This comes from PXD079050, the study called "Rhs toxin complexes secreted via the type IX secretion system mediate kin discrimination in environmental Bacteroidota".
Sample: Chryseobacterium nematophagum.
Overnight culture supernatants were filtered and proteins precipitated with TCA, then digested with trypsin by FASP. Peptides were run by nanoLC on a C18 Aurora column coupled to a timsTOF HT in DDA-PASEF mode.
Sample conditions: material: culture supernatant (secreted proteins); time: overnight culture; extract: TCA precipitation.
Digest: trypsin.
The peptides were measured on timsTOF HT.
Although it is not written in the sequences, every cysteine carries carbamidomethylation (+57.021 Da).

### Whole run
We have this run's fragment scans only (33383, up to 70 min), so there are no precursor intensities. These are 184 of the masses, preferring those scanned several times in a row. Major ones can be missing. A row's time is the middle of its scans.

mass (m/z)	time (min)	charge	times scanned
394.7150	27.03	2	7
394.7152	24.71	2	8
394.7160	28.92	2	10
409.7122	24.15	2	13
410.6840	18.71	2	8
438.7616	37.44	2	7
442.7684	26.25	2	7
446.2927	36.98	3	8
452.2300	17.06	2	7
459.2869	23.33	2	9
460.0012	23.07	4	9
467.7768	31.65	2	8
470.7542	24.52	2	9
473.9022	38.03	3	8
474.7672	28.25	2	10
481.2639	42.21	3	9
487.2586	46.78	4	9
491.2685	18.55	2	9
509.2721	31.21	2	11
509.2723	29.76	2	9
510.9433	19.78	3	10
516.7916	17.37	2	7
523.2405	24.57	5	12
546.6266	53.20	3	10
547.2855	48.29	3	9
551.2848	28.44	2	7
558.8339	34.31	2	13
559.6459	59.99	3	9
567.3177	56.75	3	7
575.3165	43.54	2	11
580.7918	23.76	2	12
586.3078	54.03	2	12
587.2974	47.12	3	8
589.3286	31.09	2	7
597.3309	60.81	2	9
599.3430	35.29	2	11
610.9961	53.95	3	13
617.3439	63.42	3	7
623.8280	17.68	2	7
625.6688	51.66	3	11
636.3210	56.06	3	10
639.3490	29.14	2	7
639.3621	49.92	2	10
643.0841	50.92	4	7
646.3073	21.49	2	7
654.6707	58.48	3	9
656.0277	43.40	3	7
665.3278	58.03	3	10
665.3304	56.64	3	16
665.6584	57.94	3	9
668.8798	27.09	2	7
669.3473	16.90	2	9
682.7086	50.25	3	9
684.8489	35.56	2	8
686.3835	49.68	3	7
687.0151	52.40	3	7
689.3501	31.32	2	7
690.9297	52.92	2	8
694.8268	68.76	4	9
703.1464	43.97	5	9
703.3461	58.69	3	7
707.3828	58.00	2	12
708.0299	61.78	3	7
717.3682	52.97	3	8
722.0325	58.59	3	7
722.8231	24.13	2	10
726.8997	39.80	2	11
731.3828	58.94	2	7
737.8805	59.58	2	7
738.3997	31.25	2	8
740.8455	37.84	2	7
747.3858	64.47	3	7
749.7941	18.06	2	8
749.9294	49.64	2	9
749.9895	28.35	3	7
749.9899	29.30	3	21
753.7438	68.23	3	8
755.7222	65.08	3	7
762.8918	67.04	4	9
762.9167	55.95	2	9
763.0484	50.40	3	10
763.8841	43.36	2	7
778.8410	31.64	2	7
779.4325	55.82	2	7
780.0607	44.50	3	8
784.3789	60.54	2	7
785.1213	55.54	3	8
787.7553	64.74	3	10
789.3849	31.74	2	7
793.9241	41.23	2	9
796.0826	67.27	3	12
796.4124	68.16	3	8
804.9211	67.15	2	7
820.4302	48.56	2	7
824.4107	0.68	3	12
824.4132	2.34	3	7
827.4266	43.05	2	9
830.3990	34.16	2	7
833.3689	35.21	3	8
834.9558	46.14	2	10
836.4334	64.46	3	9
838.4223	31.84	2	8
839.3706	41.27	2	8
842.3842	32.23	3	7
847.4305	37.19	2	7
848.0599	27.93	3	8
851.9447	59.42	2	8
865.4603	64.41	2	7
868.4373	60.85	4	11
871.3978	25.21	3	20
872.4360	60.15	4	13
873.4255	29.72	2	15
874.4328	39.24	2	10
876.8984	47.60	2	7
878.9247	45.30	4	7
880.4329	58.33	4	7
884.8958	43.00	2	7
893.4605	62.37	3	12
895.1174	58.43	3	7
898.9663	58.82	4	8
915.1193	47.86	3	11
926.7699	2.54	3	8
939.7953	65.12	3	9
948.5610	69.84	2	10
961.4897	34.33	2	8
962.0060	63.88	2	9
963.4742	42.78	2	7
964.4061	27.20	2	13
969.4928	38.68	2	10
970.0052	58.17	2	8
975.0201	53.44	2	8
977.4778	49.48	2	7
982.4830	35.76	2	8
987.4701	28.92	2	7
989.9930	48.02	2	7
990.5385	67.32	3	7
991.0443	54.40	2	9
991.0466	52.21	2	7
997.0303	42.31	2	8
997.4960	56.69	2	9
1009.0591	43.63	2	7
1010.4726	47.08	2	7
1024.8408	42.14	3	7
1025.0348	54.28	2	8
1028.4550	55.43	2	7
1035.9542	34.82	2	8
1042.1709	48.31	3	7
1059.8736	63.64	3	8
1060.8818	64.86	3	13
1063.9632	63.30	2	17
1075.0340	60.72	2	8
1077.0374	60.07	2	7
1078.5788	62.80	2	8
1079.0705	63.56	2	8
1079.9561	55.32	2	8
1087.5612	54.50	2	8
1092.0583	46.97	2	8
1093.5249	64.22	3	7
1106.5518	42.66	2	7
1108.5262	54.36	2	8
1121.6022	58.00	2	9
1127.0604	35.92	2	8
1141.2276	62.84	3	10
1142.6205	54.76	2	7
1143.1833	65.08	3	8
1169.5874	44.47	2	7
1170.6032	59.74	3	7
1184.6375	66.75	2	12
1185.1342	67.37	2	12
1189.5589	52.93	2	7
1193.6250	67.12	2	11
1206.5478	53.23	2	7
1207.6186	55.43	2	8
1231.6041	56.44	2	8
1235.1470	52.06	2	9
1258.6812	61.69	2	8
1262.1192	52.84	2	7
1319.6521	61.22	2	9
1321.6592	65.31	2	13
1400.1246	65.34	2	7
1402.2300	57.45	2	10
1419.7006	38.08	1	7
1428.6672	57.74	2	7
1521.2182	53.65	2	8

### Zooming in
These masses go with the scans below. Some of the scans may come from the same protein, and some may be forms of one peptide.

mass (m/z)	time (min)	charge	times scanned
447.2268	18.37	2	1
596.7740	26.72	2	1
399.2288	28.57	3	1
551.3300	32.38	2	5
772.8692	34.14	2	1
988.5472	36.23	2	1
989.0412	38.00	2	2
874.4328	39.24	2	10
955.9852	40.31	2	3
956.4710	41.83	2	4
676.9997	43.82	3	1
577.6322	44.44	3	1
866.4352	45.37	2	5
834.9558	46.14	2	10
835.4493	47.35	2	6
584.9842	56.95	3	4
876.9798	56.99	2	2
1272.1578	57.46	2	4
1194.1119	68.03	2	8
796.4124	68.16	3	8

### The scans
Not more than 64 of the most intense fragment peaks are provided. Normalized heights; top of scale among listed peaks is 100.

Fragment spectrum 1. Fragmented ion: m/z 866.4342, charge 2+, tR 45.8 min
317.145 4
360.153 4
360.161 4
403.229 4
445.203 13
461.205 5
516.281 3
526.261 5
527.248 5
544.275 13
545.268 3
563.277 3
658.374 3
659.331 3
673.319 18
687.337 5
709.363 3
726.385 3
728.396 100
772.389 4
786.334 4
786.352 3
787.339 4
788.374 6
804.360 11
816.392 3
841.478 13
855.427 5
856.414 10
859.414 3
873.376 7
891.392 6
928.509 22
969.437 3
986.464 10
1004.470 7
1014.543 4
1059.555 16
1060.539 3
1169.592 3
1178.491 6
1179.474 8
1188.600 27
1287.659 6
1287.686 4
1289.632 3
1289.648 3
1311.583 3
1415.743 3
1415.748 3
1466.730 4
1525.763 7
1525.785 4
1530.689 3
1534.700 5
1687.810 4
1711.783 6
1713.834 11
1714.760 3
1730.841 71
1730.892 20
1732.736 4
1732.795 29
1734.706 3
Interpretation: TSQQVEMSIPIN[Deamidated]DLR (fairly high)
Protein: LVIVD repeat-containing protein (D1632_05215, A0A3M7LEA9)
Explained peaks: 403.229 [y3], 728.396 [y6], 841.478 [y7], 928.509 [y8], 1059.555 [y9], 1188.600 [y10], 1287.659 [y11], 1415.743 [y12], 772.389 [y13 2+], 317.145 [b3], 445.203 [b4], 544.275 [b5], 673.319 [b6], 804.360 [b7], 891.392 [b8], 1004.470 [b9], 1525.763 [y13-H2O], 526.261 [b5-H2O], 527.248 [b5-NH3], 786.352 [b7-H2O], 787.339 [b7-NH3], 873.376 [b8-H2O], 986.464 [b9-H2O], 516.281 [a5], 360.161 [internal VEM], 461.205 [internal EMSI]

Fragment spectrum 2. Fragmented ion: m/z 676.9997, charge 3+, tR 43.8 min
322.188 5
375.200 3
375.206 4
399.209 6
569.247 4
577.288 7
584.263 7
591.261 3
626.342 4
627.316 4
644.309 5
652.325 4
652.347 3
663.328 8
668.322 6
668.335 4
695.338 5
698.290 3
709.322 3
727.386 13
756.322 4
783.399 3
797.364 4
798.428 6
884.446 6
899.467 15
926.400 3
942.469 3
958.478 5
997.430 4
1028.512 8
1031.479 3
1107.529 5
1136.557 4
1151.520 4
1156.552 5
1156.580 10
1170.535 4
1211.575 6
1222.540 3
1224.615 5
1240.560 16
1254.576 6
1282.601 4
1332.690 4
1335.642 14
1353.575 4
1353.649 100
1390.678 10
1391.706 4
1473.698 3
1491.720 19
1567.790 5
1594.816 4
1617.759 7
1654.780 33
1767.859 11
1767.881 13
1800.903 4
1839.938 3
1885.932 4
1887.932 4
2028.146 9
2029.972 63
Interpretation: NFIYTSFQETATNISHR (high)
Protein: Acyl-ACP desaturase (D1632_10045, A0A3M7LD52)
Explained peaks: 399.209 [y3], 626.342 [y5], 727.386 [y6], 798.428 [y7], 899.467 [y8], 1028.512 [y9], 1156.580 [y10], 652.325 [y11 2+], 1390.678 [y12], 1491.720 [y13], 1654.780 [y14], 1767.859 [y15], 884.446 [y15 2+], 375.200 [b3], 1473.698 [y13-H2O], 709.322 [b6-NH3]

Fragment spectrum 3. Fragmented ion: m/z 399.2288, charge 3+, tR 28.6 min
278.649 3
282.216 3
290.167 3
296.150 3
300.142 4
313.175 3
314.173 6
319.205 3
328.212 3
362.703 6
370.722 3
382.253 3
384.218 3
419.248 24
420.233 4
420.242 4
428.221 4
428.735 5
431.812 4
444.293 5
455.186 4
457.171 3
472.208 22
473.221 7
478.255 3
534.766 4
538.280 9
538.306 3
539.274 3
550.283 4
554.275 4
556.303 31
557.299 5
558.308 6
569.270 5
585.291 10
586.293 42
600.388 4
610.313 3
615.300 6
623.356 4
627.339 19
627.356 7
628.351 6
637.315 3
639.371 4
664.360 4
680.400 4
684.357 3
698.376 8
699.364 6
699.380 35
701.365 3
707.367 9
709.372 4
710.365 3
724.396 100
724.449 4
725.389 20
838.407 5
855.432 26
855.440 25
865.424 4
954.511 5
Interpretation: KIVMPAHLMR (fairly high)
Protein: Acyl-ACP desaturase (D1632_10045, A0A3M7LD52)
Explained peaks: 419.248 [y3], 556.303 [y4], 627.339 [y5], 314.173 [y5 2+], 724.396 [y6], 362.703 [y6 2+], 855.432 [y7], 428.221 [y7 2+], 954.511 [y8], 539.274 [y4-NH3], 610.313 [y5-NH3], 707.367 [y6-NH3], 838.407 [y7-NH3], 623.356 [b6-NH3], 550.283 [internal PAHLM]

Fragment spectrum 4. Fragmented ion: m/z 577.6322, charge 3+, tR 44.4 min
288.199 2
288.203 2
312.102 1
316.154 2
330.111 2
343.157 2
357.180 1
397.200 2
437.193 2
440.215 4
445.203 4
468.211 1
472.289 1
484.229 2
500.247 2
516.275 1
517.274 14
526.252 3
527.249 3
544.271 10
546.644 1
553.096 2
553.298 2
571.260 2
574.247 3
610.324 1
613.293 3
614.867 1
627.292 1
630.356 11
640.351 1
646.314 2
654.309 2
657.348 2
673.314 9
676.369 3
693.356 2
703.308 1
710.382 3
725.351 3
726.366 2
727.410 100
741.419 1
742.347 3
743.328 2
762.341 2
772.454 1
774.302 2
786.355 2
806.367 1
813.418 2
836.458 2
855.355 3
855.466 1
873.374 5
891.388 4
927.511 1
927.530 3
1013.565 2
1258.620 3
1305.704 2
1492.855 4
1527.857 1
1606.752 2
Compared with scan 1, this peptide measures about 0.98 Da lighter. The peaks in common include that scan's b4, b5, b6 and b8. Shifted by that mass: scan 1's y6 to 727.410, y8 to 927.530.
Interpretation: TSQQVEMSIPINDLR (high)
Protein: LVIVD repeat-containing protein (D1632_05215, A0A3M7LEA9)
Explained peaks: 288.203 [y2], 517.274 [y4], 630.356 [y5], 727.410 [y6], 927.530 [y8], 445.203 [b4], 544.271 [b5], 673.314 [b6], 891.388 [b8], 500.247 [y4-NH3], 710.382 [y6-NH3], 527.249 [b5-NH3], 786.355 [b7-H2O], 873.374 [b8-H2O], 516.275 [a5], 440.215 [internal PIND], 553.298 [internal PINDL]

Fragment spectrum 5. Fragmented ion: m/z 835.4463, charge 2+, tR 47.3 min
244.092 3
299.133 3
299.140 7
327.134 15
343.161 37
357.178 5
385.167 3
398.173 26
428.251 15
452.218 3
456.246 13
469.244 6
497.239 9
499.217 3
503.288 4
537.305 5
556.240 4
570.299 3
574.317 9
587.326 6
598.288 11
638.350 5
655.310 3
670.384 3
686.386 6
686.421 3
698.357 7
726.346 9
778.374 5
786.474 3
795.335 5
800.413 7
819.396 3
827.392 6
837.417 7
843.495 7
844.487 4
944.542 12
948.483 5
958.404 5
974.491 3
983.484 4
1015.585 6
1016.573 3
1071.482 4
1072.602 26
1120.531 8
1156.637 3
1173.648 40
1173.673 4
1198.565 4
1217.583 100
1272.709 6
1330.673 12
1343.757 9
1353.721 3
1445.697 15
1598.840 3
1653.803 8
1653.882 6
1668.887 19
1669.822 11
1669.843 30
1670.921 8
Interpretation: YYAVTGATGVLAQ[Deamidated]LNK (low) or YYAVTGATGVLAQLN[Deamidated]K (low)
The peaks do not settle the modification site.
Protein: LVIVD repeat-containing protein (D1632_05215, A0A3M7LEA9)
Explained peaks (best match): 503.288 [y4], 574.317 [y5], 786.474 [y7], 843.495 [y8], 944.542 [y9], 1015.585 [y10], 1072.602 [y11], 1173.648 [y12], 587.326 [y12 2+], 1272.709 [y13], 1343.757 [y14], 327.134 [b2], 398.173 [b3], 497.239 [b4], 598.288 [b5], 655.310 [b6], 726.346 [b7], 827.392 [b8], 983.484 [b10], 670.384 [y6-NH3], 299.140 [a2], 469.244 [a4], 357.178 [internal Q[Deamidated]LN]

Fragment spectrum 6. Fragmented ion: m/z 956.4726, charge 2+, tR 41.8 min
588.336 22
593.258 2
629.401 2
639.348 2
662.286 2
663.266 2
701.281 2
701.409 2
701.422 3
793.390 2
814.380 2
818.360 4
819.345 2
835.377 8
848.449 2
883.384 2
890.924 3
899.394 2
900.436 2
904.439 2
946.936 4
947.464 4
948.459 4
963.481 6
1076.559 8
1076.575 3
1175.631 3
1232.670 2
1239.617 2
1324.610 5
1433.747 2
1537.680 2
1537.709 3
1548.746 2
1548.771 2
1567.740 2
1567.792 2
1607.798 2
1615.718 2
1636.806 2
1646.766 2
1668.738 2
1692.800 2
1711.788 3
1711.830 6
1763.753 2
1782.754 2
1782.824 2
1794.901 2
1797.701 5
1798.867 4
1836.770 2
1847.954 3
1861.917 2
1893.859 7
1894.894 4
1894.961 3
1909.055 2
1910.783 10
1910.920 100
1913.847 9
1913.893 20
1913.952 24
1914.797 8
Interpretation: ISYN[Deamidated]NSGVLDM[Oxidation]IPGSTVK (fairly high) or ISYNN[Deamidated]SGVLDM[Oxidation]IPGSTVK (very low)
The peaks do not settle the modification site.
Protein: LVIVD repeat-containing protein (D1632_05215, A0A3M7LEA9)
Explained peaks (best match): 588.336 [y6], 701.422 [y7], 848.449 [y8], 963.481 [y9], 1076.559 [y10], 1175.631 [y11], 1232.670 [y12], 1433.747 [y14], 1548.746 [y15], 1711.830 [y16], 1798.867 [y17], 593.258 [b5], 1324.610 [b12], 890.924 [y17-H2O 2+], 662.286 [b6-H2O], 663.266 [b6-NH3], 818.360 [b8-H2O], 819.345 [b8-NH3], 947.464 [precursor-H2O 2+]

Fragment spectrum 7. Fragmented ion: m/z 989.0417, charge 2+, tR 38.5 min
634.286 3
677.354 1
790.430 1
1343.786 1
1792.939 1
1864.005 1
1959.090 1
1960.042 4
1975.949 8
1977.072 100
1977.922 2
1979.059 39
Interpretation: ALGYNN[Deamidated]NKIVVLSGTEGVK (low) or ALGYN[Deamidated]NNKIVVLSGTEGVK (very low)
The peaks do not settle the modification site.
Protein: LVIVD repeat-containing protein (D1632_05215, A0A3M7LEA9), if the peptide is right
Explained peaks (best match): 677.354 [y7], 790.430 [y8], 1343.786 [y13], 1792.939 [y17], 634.286 [b6], 1977.072 [precursor]

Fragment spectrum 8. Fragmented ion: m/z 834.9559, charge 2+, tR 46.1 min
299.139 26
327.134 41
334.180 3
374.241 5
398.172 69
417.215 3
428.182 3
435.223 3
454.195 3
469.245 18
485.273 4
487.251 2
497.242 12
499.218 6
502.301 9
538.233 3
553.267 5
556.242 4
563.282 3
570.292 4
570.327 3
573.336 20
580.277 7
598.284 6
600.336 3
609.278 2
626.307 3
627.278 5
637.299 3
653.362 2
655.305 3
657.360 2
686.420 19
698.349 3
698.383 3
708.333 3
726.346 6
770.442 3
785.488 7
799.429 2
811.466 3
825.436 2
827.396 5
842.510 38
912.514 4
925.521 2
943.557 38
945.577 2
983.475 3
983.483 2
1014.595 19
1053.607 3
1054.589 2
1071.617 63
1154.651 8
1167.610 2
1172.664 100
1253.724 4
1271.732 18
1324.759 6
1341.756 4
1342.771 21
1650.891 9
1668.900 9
Interpretation: YYAVTGATGVLAQLNK (high)
Protein: LVIVD repeat-containing protein (D1632_05215, A0A3M7LEA9)
Explained peaks: 374.241 [y3], 502.301 [y4], 573.336 [y5], 686.420 [y6], 785.488 [y7], 842.510 [y8], 943.557 [y9], 1014.595 [y10], 1071.617 [y11], 1172.664 [y12], 1271.732 [y13], 1342.771 [y14], 327.134 [b2], 398.172 [b3], 497.242 [b4], 598.284 [b5], 655.305 [b6], 726.346 [b7], 827.396 [b8], 983.483 [b10], 1167.610 [b12], 485.273 [y4-NH3], 1053.607 [y11-H2O], 1054.589 [y11-NH3], 1154.651 [y12-H2O], 1253.724 [y13-H2O], 1324.759 [y14-H2O], 580.277 [b5-H2O], 637.299 [b6-H2O], 708.333 [b7-H2O], 299.139 [a2], 469.245 [a4], 570.292 [a5], 698.349 [a7], 1668.900 [precursor], 435.223 [internal YAVT]

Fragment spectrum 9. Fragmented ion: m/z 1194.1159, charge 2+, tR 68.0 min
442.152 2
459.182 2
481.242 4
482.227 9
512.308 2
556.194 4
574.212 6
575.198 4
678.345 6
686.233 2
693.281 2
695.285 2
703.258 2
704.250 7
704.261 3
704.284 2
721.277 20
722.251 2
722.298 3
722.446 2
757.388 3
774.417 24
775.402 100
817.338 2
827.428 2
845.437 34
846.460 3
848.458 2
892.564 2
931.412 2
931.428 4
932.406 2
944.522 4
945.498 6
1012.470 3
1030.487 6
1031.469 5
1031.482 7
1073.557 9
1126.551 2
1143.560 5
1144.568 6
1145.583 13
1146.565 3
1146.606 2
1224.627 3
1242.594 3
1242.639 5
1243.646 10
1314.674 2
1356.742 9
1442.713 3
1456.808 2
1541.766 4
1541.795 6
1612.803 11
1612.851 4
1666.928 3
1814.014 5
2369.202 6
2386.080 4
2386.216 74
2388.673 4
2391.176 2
Interpretation: DTNAGDFPLVLVAEVAPPVYN[Deamidated]GK (fairly high)
Protein: LVIVD repeat-containing protein (D1632_05215, A0A3M7LEA9)
Explained peaks: 482.227 [y4], 678.345 [y6], 775.402 [y7], 945.498 [y9], 1145.583 [y11], 1456.808 [y14], 1666.928 [y16], 1814.014 [y17], 459.182 [b5], 574.212 [b6], 721.277 [b7], 931.412 [b9], 1030.487 [b10], 1143.560 [b11], 1242.639 [b12], 1442.713 [b14], 1541.795 [b15], 1612.803 [b16], 442.152 [b5-NH3], 556.194 [b6-H2O], 703.258 [b7-H2O], 704.250 [b7-NH3], 1012.470 [b10-H2O], 1126.551 [b11-NH3], 1224.627 [b12-H2O], 693.281 [a7], 1031.482 [b10 iso1], 1144.568 [b11 iso1]

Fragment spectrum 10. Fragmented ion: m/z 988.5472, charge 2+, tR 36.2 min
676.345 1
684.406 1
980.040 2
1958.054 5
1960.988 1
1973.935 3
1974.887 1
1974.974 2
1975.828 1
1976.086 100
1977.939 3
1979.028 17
Interpretation: ALGYNNNKIVVLSGTEGVK (low)
Protein: LVIVD repeat-containing protein (D1632_05215, A0A3M7LEA9), if the peptide is right
Explained peaks: 980.040 [precursor-NH3 2+], 1976.086 [precursor]

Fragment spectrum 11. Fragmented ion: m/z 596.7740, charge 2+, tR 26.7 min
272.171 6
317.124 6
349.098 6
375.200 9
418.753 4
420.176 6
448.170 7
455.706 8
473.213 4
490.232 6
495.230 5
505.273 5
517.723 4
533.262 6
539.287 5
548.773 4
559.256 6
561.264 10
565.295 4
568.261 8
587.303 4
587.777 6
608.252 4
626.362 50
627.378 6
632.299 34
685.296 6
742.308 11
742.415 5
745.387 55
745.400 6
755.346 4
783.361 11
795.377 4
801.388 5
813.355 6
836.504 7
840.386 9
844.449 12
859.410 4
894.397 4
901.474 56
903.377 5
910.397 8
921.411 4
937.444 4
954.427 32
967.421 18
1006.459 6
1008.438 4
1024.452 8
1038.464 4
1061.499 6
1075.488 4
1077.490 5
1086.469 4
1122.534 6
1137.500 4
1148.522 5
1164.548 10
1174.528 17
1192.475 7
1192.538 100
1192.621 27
Interpretation: MCGVIAADEAR (high)
Protein: Acyl-ACP desaturase (D1632_10045, A0A3M7LD52)
Explained peaks: 375.200 [y3], 490.232 [y4], 561.264 [y5], 745.387 [y7], 844.449 [y8], 901.474 [y9], 1061.499 [y10], 349.098 [b3], 448.170 [b4], 632.299 [b6], 420.176 [a4], 587.777 [precursor-H2O 2+]

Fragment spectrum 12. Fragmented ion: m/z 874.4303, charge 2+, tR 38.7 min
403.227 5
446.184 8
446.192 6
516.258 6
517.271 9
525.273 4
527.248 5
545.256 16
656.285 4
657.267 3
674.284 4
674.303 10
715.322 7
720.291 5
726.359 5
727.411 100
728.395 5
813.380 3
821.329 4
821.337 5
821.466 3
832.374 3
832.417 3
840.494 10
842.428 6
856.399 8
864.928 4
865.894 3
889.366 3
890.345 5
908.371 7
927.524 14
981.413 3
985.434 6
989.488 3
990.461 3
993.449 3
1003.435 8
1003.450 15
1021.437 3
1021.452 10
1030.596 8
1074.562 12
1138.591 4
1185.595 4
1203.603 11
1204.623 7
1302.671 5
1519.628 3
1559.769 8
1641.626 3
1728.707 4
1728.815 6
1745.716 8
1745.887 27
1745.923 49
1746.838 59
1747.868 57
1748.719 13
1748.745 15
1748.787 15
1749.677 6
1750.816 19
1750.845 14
Against scan 4, the neutral mass is about 16.97 Da heavier. The peaks in common include that scan's y4, y6 and y8. Shifted by that mass: scan 4's b8 to 908.371.
Interpretation: TSQ[Deamidated]QVEM[Oxidation]SIPINDLR (medium) or TSQQ[Deamidated]VEM[Oxidation]SIPINDLR (very low)
The peaks do not settle the modification site.
Protein: LVIVD repeat-containing protein (D1632_05215, A0A3M7LEA9)
Explained peaks (best match): 403.227 [y3], 517.271 [y4], 727.411 [y6], 840.494 [y7], 927.524 [y8], 1074.562 [y9], 1203.603 [y10], 1302.671 [y11], 1559.769 [y13], 446.192 [b4], 545.256 [b5], 674.303 [b6], 821.337 [b7], 908.371 [b8], 1021.452 [b9], 1185.595 [y10-H2O], 527.248 [b5-H2O], 656.285 [b6-H2O], 657.267 [b6-NH3], 1003.435 [b9-H2O], 842.428 [precursor-CH4SO 2+]

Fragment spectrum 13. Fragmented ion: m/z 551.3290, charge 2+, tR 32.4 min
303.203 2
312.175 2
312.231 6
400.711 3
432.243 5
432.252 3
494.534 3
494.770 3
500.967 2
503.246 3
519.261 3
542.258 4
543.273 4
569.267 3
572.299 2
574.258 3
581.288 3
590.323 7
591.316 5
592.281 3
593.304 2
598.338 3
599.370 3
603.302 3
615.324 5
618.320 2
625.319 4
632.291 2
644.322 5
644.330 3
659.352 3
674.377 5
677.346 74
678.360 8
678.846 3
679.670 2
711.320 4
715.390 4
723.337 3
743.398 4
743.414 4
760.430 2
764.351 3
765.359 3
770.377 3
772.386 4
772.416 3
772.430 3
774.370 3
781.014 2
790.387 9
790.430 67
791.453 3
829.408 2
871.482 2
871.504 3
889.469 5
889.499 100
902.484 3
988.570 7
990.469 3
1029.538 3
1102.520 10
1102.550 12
Interpretation: IVVLSGTEGVK (high)
Protein: LVIVD repeat-containing protein (D1632_05215, A0A3M7LEA9)
Explained peaks: 303.203 [y3], 432.243 [y4], 590.323 [y6], 677.346 [y7], 790.430 [y8], 889.499 [y9], 988.570 [y10], 312.231 [b3], 572.299 [y6-H2O], 772.416 [y8-H2O], 871.482 [y9-H2O]

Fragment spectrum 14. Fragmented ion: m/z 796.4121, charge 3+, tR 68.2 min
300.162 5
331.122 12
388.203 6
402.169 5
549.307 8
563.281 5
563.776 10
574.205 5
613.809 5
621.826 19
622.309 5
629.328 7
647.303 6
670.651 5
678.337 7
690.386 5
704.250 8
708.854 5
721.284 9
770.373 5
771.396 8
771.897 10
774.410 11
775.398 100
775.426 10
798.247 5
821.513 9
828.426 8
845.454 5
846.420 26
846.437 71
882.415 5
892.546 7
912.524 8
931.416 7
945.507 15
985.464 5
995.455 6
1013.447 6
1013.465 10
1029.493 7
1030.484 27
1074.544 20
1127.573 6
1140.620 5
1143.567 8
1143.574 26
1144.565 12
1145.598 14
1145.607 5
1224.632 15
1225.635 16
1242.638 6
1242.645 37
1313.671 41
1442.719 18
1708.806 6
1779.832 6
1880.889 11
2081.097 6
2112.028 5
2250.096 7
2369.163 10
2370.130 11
The same neutral mass as scan 9, in a different charge state and at about the same time. Shared peaks include scan 9's b10, b11, b12, b14, y6, y7, y9 and y11.
Interpretation: DTNAGDFPLVLVAEVAPPVYN[Deamidated]GK (fairly high)
Protein: LVIVD repeat-containing protein (D1632_05215, A0A3M7LEA9)
Explained peaks: 678.337 [y6], 775.398 [y7], 388.203 [y7 2+], 846.437 [y8], 945.507 [y9], 1074.544 [y10], 1145.598 [y11], 331.122 [b3], 574.205 [b6], 721.284 [b7], 931.416 [b9], 1030.484 [b10], 1143.567 [b11], 1242.638 [b12], 1313.671 [b13], 1442.719 [b14], 1127.573 [y11-H2O], 704.250 [b7-NH3], 1013.465 [b10-NH3], 1224.632 [b12-H2O], 1225.635 [b12-H2O iso1]

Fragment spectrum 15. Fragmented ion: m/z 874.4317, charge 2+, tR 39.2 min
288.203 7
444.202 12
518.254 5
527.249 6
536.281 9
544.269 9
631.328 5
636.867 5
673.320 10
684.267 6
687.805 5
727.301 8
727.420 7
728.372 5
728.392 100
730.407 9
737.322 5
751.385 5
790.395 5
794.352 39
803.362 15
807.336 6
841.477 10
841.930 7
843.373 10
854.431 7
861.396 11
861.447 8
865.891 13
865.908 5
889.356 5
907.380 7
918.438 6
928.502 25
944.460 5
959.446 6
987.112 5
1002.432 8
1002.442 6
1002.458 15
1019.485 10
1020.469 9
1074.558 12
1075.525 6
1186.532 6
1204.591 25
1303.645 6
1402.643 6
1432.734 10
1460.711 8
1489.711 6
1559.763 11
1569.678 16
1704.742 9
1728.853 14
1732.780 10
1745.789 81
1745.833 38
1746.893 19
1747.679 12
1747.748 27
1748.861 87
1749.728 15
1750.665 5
Compared with scan 1, the neutral mass is about 15.99 Da heavier. The peaks in common include that scan's b5, b6, y6, y7 and y8. Shifted by that mass: scan 1's b8 to 907.380, b9 to 1020.469, y9 to 1075.525, y10 to 1204.591, y11 to 1303.645.
Interpretation: TSQQVEM[Oxidation]SIPIN[Deamidated]DLR (fairly high)
Protein: LVIVD repeat-containing protein (D1632_05215, A0A3M7LEA9)
Explained peaks: 288.203 [y2], 518.254 [y4], 728.392 [y6], 841.477 [y7], 928.502 [y8], 1075.525 [y9], 1204.591 [y10], 1303.645 [y11], 1559.763 [y13], 544.269 [b5], 673.320 [b6], 907.380 [b8], 1020.469 [b9], 527.249 [b5-NH3], 889.356 [b8-H2O], 1002.458 [b9-H2O], 865.908 [precursor-NH3 2+]

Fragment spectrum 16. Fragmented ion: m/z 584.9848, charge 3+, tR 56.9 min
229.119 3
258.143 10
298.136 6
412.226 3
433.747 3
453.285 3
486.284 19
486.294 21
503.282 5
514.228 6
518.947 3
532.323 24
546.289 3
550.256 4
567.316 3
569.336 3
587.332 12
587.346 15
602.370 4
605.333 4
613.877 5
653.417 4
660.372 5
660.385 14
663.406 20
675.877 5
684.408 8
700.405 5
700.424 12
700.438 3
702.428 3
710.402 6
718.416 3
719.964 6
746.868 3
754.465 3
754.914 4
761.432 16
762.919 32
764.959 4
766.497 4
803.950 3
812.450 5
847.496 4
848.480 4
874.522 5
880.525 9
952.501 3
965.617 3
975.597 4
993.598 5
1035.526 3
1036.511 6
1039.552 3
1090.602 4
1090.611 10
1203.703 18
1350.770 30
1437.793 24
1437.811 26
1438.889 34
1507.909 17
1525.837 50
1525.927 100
Interpretation: EVSSFLDKFLTPIEK (high)
Protein: Acyl-ACP desaturase (D1632_10045, A0A3M7LD52)
Explained peaks: 486.294 [y4], 587.346 [y5], 700.424 [y6], 847.496 [y7], 975.597 [y8], 1090.611 [y9], 1203.703 [y10], 1350.770 [y11], 675.877 [y11 2+], 1437.793 [y12], 762.919 [y13 2+], 812.450 [y14 2+], 229.119 [b2], 550.256 [b5], 258.143 [y2-H2O], 569.336 [y5-H2O], 710.402 [y12-H2O 2+], 803.950 [y14-NH3 2+], 298.136 [b3-H2O], 1035.526 [b9-H2O], 1036.511 [b9-NH3]

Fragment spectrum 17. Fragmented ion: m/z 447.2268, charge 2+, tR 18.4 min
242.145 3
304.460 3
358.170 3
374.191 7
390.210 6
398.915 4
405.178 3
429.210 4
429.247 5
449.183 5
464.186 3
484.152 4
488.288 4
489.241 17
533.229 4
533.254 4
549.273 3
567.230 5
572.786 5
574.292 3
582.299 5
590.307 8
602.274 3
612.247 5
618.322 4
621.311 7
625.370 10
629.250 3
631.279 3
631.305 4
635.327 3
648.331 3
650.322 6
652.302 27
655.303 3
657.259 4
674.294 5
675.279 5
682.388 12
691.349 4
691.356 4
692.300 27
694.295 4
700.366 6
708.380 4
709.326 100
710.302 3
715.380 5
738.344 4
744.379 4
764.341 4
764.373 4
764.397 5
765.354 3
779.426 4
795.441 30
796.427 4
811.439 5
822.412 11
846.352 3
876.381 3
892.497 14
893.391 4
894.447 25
Interpretation: ALGYNNNK (fairly high)
Protein: LVIVD repeat-containing protein (D1632_05215, A0A3M7LEA9)
Explained peaks: 489.241 [y4], 652.302 [y5], 709.326 [y6], 822.412 [y7], 242.145 [b3], 358.170 [y3-NH3], 692.300 [y6-NH3]

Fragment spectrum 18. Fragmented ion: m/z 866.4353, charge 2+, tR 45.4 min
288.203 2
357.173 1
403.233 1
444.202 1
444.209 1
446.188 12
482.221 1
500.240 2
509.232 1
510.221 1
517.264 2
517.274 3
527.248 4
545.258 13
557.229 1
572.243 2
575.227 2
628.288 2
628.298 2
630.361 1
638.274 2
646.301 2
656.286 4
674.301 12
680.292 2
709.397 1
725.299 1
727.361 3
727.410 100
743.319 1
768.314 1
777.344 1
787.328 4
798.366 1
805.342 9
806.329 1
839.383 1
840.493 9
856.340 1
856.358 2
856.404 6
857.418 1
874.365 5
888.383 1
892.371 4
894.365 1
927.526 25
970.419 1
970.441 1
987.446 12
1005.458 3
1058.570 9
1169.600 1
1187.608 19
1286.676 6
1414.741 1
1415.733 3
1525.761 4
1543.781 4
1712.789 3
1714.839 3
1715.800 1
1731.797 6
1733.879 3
Relative to scan 4, this peptide measures about 0.98 Da heavier. The peaks in common include scan 4's y2, y4, y5, y6 and y8. Moved by the same mass: scan 4's b4 to 446.188, b5 to 545.258, b6 to 674.301, b8 to 892.371.
Interpretation: TSQ[Deamidated]QVEMSIPINDLR (medium) or TSQQ[Deamidated]VEMSIPINDLR (very low)
The peaks do not settle the modification site.
Protein: LVIVD repeat-containing protein (D1632_05215, A0A3M7LEA9)
Explained peaks (best match): 288.203 [y2], 403.233 [y3], 517.274 [y4], 630.361 [y5], 727.410 [y6], 840.493 [y7], 927.526 [y8], 1058.570 [y9], 1187.608 [y10], 1286.676 [y11], 1414.741 [y12], 1543.781 [y13], 446.188 [b4], 545.258 [b5], 674.301 [b6], 805.342 [b7], 892.371 [b8], 1005.458 [b9], 709.397 [y6-H2O], 1169.600 [y10-H2O], 1525.761 [y13-H2O], 527.248 [b5-H2O], 656.286 [b6-H2O], 787.328 [b7-H2O], 874.365 [b8-H2O], 987.446 [b9-H2O], 517.264 [a5], 777.344 [a7], 444.209 [internal SQ[Deamidated]QV]

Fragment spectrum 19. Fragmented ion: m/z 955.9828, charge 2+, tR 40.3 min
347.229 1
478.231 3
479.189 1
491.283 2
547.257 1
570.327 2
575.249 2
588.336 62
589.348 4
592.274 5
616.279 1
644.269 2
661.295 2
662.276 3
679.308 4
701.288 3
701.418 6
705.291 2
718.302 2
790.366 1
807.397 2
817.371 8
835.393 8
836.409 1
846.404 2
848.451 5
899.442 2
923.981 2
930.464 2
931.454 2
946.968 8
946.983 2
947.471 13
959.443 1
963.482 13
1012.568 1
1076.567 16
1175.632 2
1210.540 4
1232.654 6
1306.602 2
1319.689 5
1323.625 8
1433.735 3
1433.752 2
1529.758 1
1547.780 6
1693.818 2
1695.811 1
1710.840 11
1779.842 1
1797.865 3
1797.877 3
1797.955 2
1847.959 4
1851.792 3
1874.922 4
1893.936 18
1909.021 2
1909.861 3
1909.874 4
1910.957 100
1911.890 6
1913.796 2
Against scan 6, the neutral mass is about 0.98 Da lighter. Shared peaks include scan 6's y6, y7, y8, y9, y10, y11, y12 and y14. Shifted by that mass: scan 6's b5 to 592.274, b12 to 1323.625, y15 to 1547.780, y16 to 1710.840, y17 to 1797.865.
Interpretation: ISYNNSGVLDM[Oxidation]IPGSTVK (high)
Protein: LVIVD repeat-containing protein (D1632_05215, A0A3M7LEA9)
Explained peaks: 347.229 [y3], 491.283 [y5], 588.336 [y6], 701.418 [y7], 848.451 [y8], 963.482 [y9], 1076.567 [y10], 1175.632 [y11], 1232.654 [y12], 1319.689 [y13], 1433.735 [y14], 1547.780 [y15], 1710.840 [y16], 1797.865 [y17], 899.442 [y17 2+], 478.231 [b4], 592.274 [b5], 679.308 [b6], 835.393 [b8], 1210.540 [b11], 1323.625 [b12], 570.327 [y6-H2O], 1012.568 [y10-CH4SO], 1529.758 [y15-H2O], 1693.818 [y16-NH3], 1779.842 [y17-H2O], 575.249 [b5-NH3], 661.295 [b6-H2O], 662.276 [b6-NH3], 930.464 [b9-H2O], 931.454 [b9-NH3], 1306.602 [b12-NH3], 807.397 [a8], 923.981 [precursor-CH4SO 2+], 946.968 [precursor-H2O 2+], 947.471 [precursor-NH3 2+], 1910.957 [precursor], 479.189 [internal SYNN]

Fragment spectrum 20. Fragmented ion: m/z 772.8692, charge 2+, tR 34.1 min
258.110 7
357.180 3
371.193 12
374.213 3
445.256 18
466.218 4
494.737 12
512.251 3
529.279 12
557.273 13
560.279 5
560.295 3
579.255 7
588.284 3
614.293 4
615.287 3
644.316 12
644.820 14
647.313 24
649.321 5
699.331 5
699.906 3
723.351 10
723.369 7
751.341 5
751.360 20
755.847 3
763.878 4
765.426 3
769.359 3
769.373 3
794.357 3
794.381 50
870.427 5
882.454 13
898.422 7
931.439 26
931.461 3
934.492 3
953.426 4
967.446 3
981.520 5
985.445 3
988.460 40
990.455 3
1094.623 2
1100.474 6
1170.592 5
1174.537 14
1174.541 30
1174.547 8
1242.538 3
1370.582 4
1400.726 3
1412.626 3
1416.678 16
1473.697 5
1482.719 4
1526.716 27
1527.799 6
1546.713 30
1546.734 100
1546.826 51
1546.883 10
Interpretation: AGELWGHFSDAAQR (high)
Protein: Acyl-ACP desaturase (D1632_10045, A0A3M7LD52)
Explained peaks: 374.213 [y3], 445.256 [y4], 560.279 [y5], 647.313 [y6], 794.381 [y7], 931.439 [y8], 466.218 [y8 2+], 988.460 [y9], 494.737 [y9 2+], 1174.537 [y10], 644.316 [y11 2+], 1416.678 [y12], 1473.697 [y13], 258.110 [b3], 371.193 [b4], 557.273 [b5], 614.293 [b6], 751.360 [b7], 898.422 [b8], 985.445 [b9], 1100.474 [b10], 1242.538 [b12], 579.255 [y10-NH3 2+], 967.446 [b9-H2O], 529.279 [a5], 870.427 [a8], 644.820 [y11 2+ iso1]

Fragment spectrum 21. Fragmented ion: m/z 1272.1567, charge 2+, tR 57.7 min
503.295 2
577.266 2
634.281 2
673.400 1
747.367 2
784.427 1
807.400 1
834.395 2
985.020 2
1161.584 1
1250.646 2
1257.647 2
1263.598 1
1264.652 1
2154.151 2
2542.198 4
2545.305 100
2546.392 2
Interpretation: IYDANGLSLLTSFATSTDVAEAKR (fairly high)
Protein: LVIVD repeat-containing protein (D1632_05215, A0A3M7LEA9)
Explained peaks: 503.295 [y4], 673.400 [y6], 577.266 [b5], 634.281 [b6], 747.367 [b7], 834.395 [b8]

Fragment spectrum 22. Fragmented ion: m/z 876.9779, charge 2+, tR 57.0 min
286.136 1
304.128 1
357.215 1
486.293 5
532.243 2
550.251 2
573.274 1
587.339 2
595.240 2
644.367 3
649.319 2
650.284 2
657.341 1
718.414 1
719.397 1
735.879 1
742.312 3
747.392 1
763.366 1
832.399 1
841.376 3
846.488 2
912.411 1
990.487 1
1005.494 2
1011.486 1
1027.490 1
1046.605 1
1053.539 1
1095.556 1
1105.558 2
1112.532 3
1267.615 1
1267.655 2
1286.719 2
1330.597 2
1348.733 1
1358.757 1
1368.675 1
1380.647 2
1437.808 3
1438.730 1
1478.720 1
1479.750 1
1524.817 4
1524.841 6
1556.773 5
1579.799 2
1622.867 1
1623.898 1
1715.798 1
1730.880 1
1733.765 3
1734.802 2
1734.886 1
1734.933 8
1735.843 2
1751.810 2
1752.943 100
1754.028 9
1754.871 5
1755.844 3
Same neutral mass as scan 16, at another charge and at about the same time. Shared peaks include that scan's b5, y4, y5 and y12.
Interpretation: EVSSFLDKFLTPIEK (fairly high)
Protein: Acyl-ACP desaturase (D1632_10045, A0A3M7LD52)
Explained peaks: 486.293 [y4], 587.339 [y5], 1437.808 [y12], 719.397 [y12 2+], 1524.841 [y13], 1623.898 [y14], 550.251 [b5], 1053.539 [b9], 1267.655 [b11], 532.243 [b5-H2O], 1752.943 [precursor]

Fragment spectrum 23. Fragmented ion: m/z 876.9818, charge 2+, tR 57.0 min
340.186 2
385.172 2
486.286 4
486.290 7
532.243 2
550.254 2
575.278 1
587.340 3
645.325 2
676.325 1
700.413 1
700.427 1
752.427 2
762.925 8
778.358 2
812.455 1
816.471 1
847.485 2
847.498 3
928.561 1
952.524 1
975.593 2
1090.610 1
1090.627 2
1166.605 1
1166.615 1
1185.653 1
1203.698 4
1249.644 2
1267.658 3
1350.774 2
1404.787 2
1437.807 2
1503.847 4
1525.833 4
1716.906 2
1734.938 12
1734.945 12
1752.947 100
Same precursor as scan 22 and at about the same time. The peaks in common include that scan's b5, b11, y4, y5 and y12.
Interpretation: EVSSFLDKFLTPIEK (high)
Protein: Acyl-ACP desaturase (D1632_10045, A0A3M7LD52)
Explained peaks: 486.290 [y4], 587.340 [y5], 700.427 [y6], 847.498 [y7], 975.593 [y8], 1090.610 [y9], 1203.698 [y10], 1350.774 [y11], 1437.807 [y12], 762.925 [y13 2+], 812.455 [y14 2+], 550.254 [b5], 778.358 [b7], 1166.605 [b10], 1267.658 [b11], 385.172 [b4-H2O], 532.243 [b5-H2O], 645.325 [b6-H2O], 1249.644 [b11-H2O], 1752.947 [precursor], 340.186 [internal PIE]

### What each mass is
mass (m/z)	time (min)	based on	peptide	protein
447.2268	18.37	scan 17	ALGYNNNK	LVIVD repeat-containing protein (A0A3M7LEA9)
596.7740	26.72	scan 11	MCGVIAADEAR	Acyl-ACP desaturase (A0A3M7LD52)
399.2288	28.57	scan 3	KIVMPAHLMR	Acyl-ACP desaturase (A0A3M7LD52)
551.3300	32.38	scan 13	IVVLSGTEGVK	LVIVD repeat-containing protein (A0A3M7LEA9)
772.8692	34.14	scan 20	AGELWGHFSDAAQR	Acyl-ACP desaturase (A0A3M7LD52)
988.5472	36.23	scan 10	ALGYNNNKIVVLSGTEGVK (uncertain)	LVIVD repeat-containing protein (A0A3M7LEA9), if the peptide is right
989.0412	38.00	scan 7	ALGYNN[Deamidated]NKIVVLSGTEGVK (only a guess)	LVIVD repeat-containing protein (A0A3M7LEA9), if the peptide is right
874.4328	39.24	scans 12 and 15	TSQQVEM[Oxidation]SIPIN[Deamidated]DLR	LVIVD repeat-containing protein (A0A3M7LEA9)
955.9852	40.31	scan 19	ISYNNSGVLDM[Oxidation]IPGSTVK	LVIVD repeat-containing protein (A0A3M7LEA9)
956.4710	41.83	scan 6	ISYN[Deamidated]NSGVLDM[Oxidation]IPGSTVK (site uncertain)	LVIVD repeat-containing protein (A0A3M7LEA9)
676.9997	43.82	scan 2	NFIYTSFQETATNISHR	Acyl-ACP desaturase (A0A3M7LD52)
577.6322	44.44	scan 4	TSQQVEMSIPINDLR	LVIVD repeat-containing protein (A0A3M7LEA9)
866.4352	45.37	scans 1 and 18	TSQQVEMSIPIN[Deamidated]DLR	LVIVD repeat-containing protein (A0A3M7LEA9)
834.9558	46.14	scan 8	YYAVTGATGVLAQLNK	LVIVD repeat-containing protein (A0A3M7LEA9)
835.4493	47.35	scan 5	YYAVTGATGVLAQ[Deamidated]LNK (site uncertain)	LVIVD repeat-containing protein (A0A3M7LEA9)
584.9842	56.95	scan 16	EVSSFLDKFLTPIEK	Acyl-ACP desaturase (A0A3M7LD52)
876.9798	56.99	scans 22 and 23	EVSSFLDKFLTPIEK	Acyl-ACP desaturase (A0A3M7LD52)
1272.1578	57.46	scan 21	IYDANGLSLLTSFATSTDVAEAKR	LVIVD repeat-containing protein (A0A3M7LEA9)
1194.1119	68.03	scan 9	DTNAGDFPLVLVAEVAPPVYN[Deamidated]GK	LVIVD repeat-containing protein (A0A3M7LEA9)
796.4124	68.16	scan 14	DTNAGDFPLVLVAEVAPPVYN[Deamidated]GK	LVIVD repeat-containing protein (A0A3M7LEA9)

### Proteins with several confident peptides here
- Scans 1, 4, 5, 6, 8, 9, 12, 13, 14, 15, 17, 18, 19 and 21: 7 peptides of LVIVD repeat-containing protein (D1632_05215, A0A3M7LEA9). These scans cover residues 48-88 and 204-277 of its 557 residues. Scans 7 and 10 may belong here too.
- Scans 2, 3, 11, 16, 20, 22 and 23: 5 peptides of Acyl-ACP desaturase (D1632_10045, A0A3M7LD52). These scans cover residues 17-31, 156-172, 189-199, 230-239 and 245-258 of its 325 residues.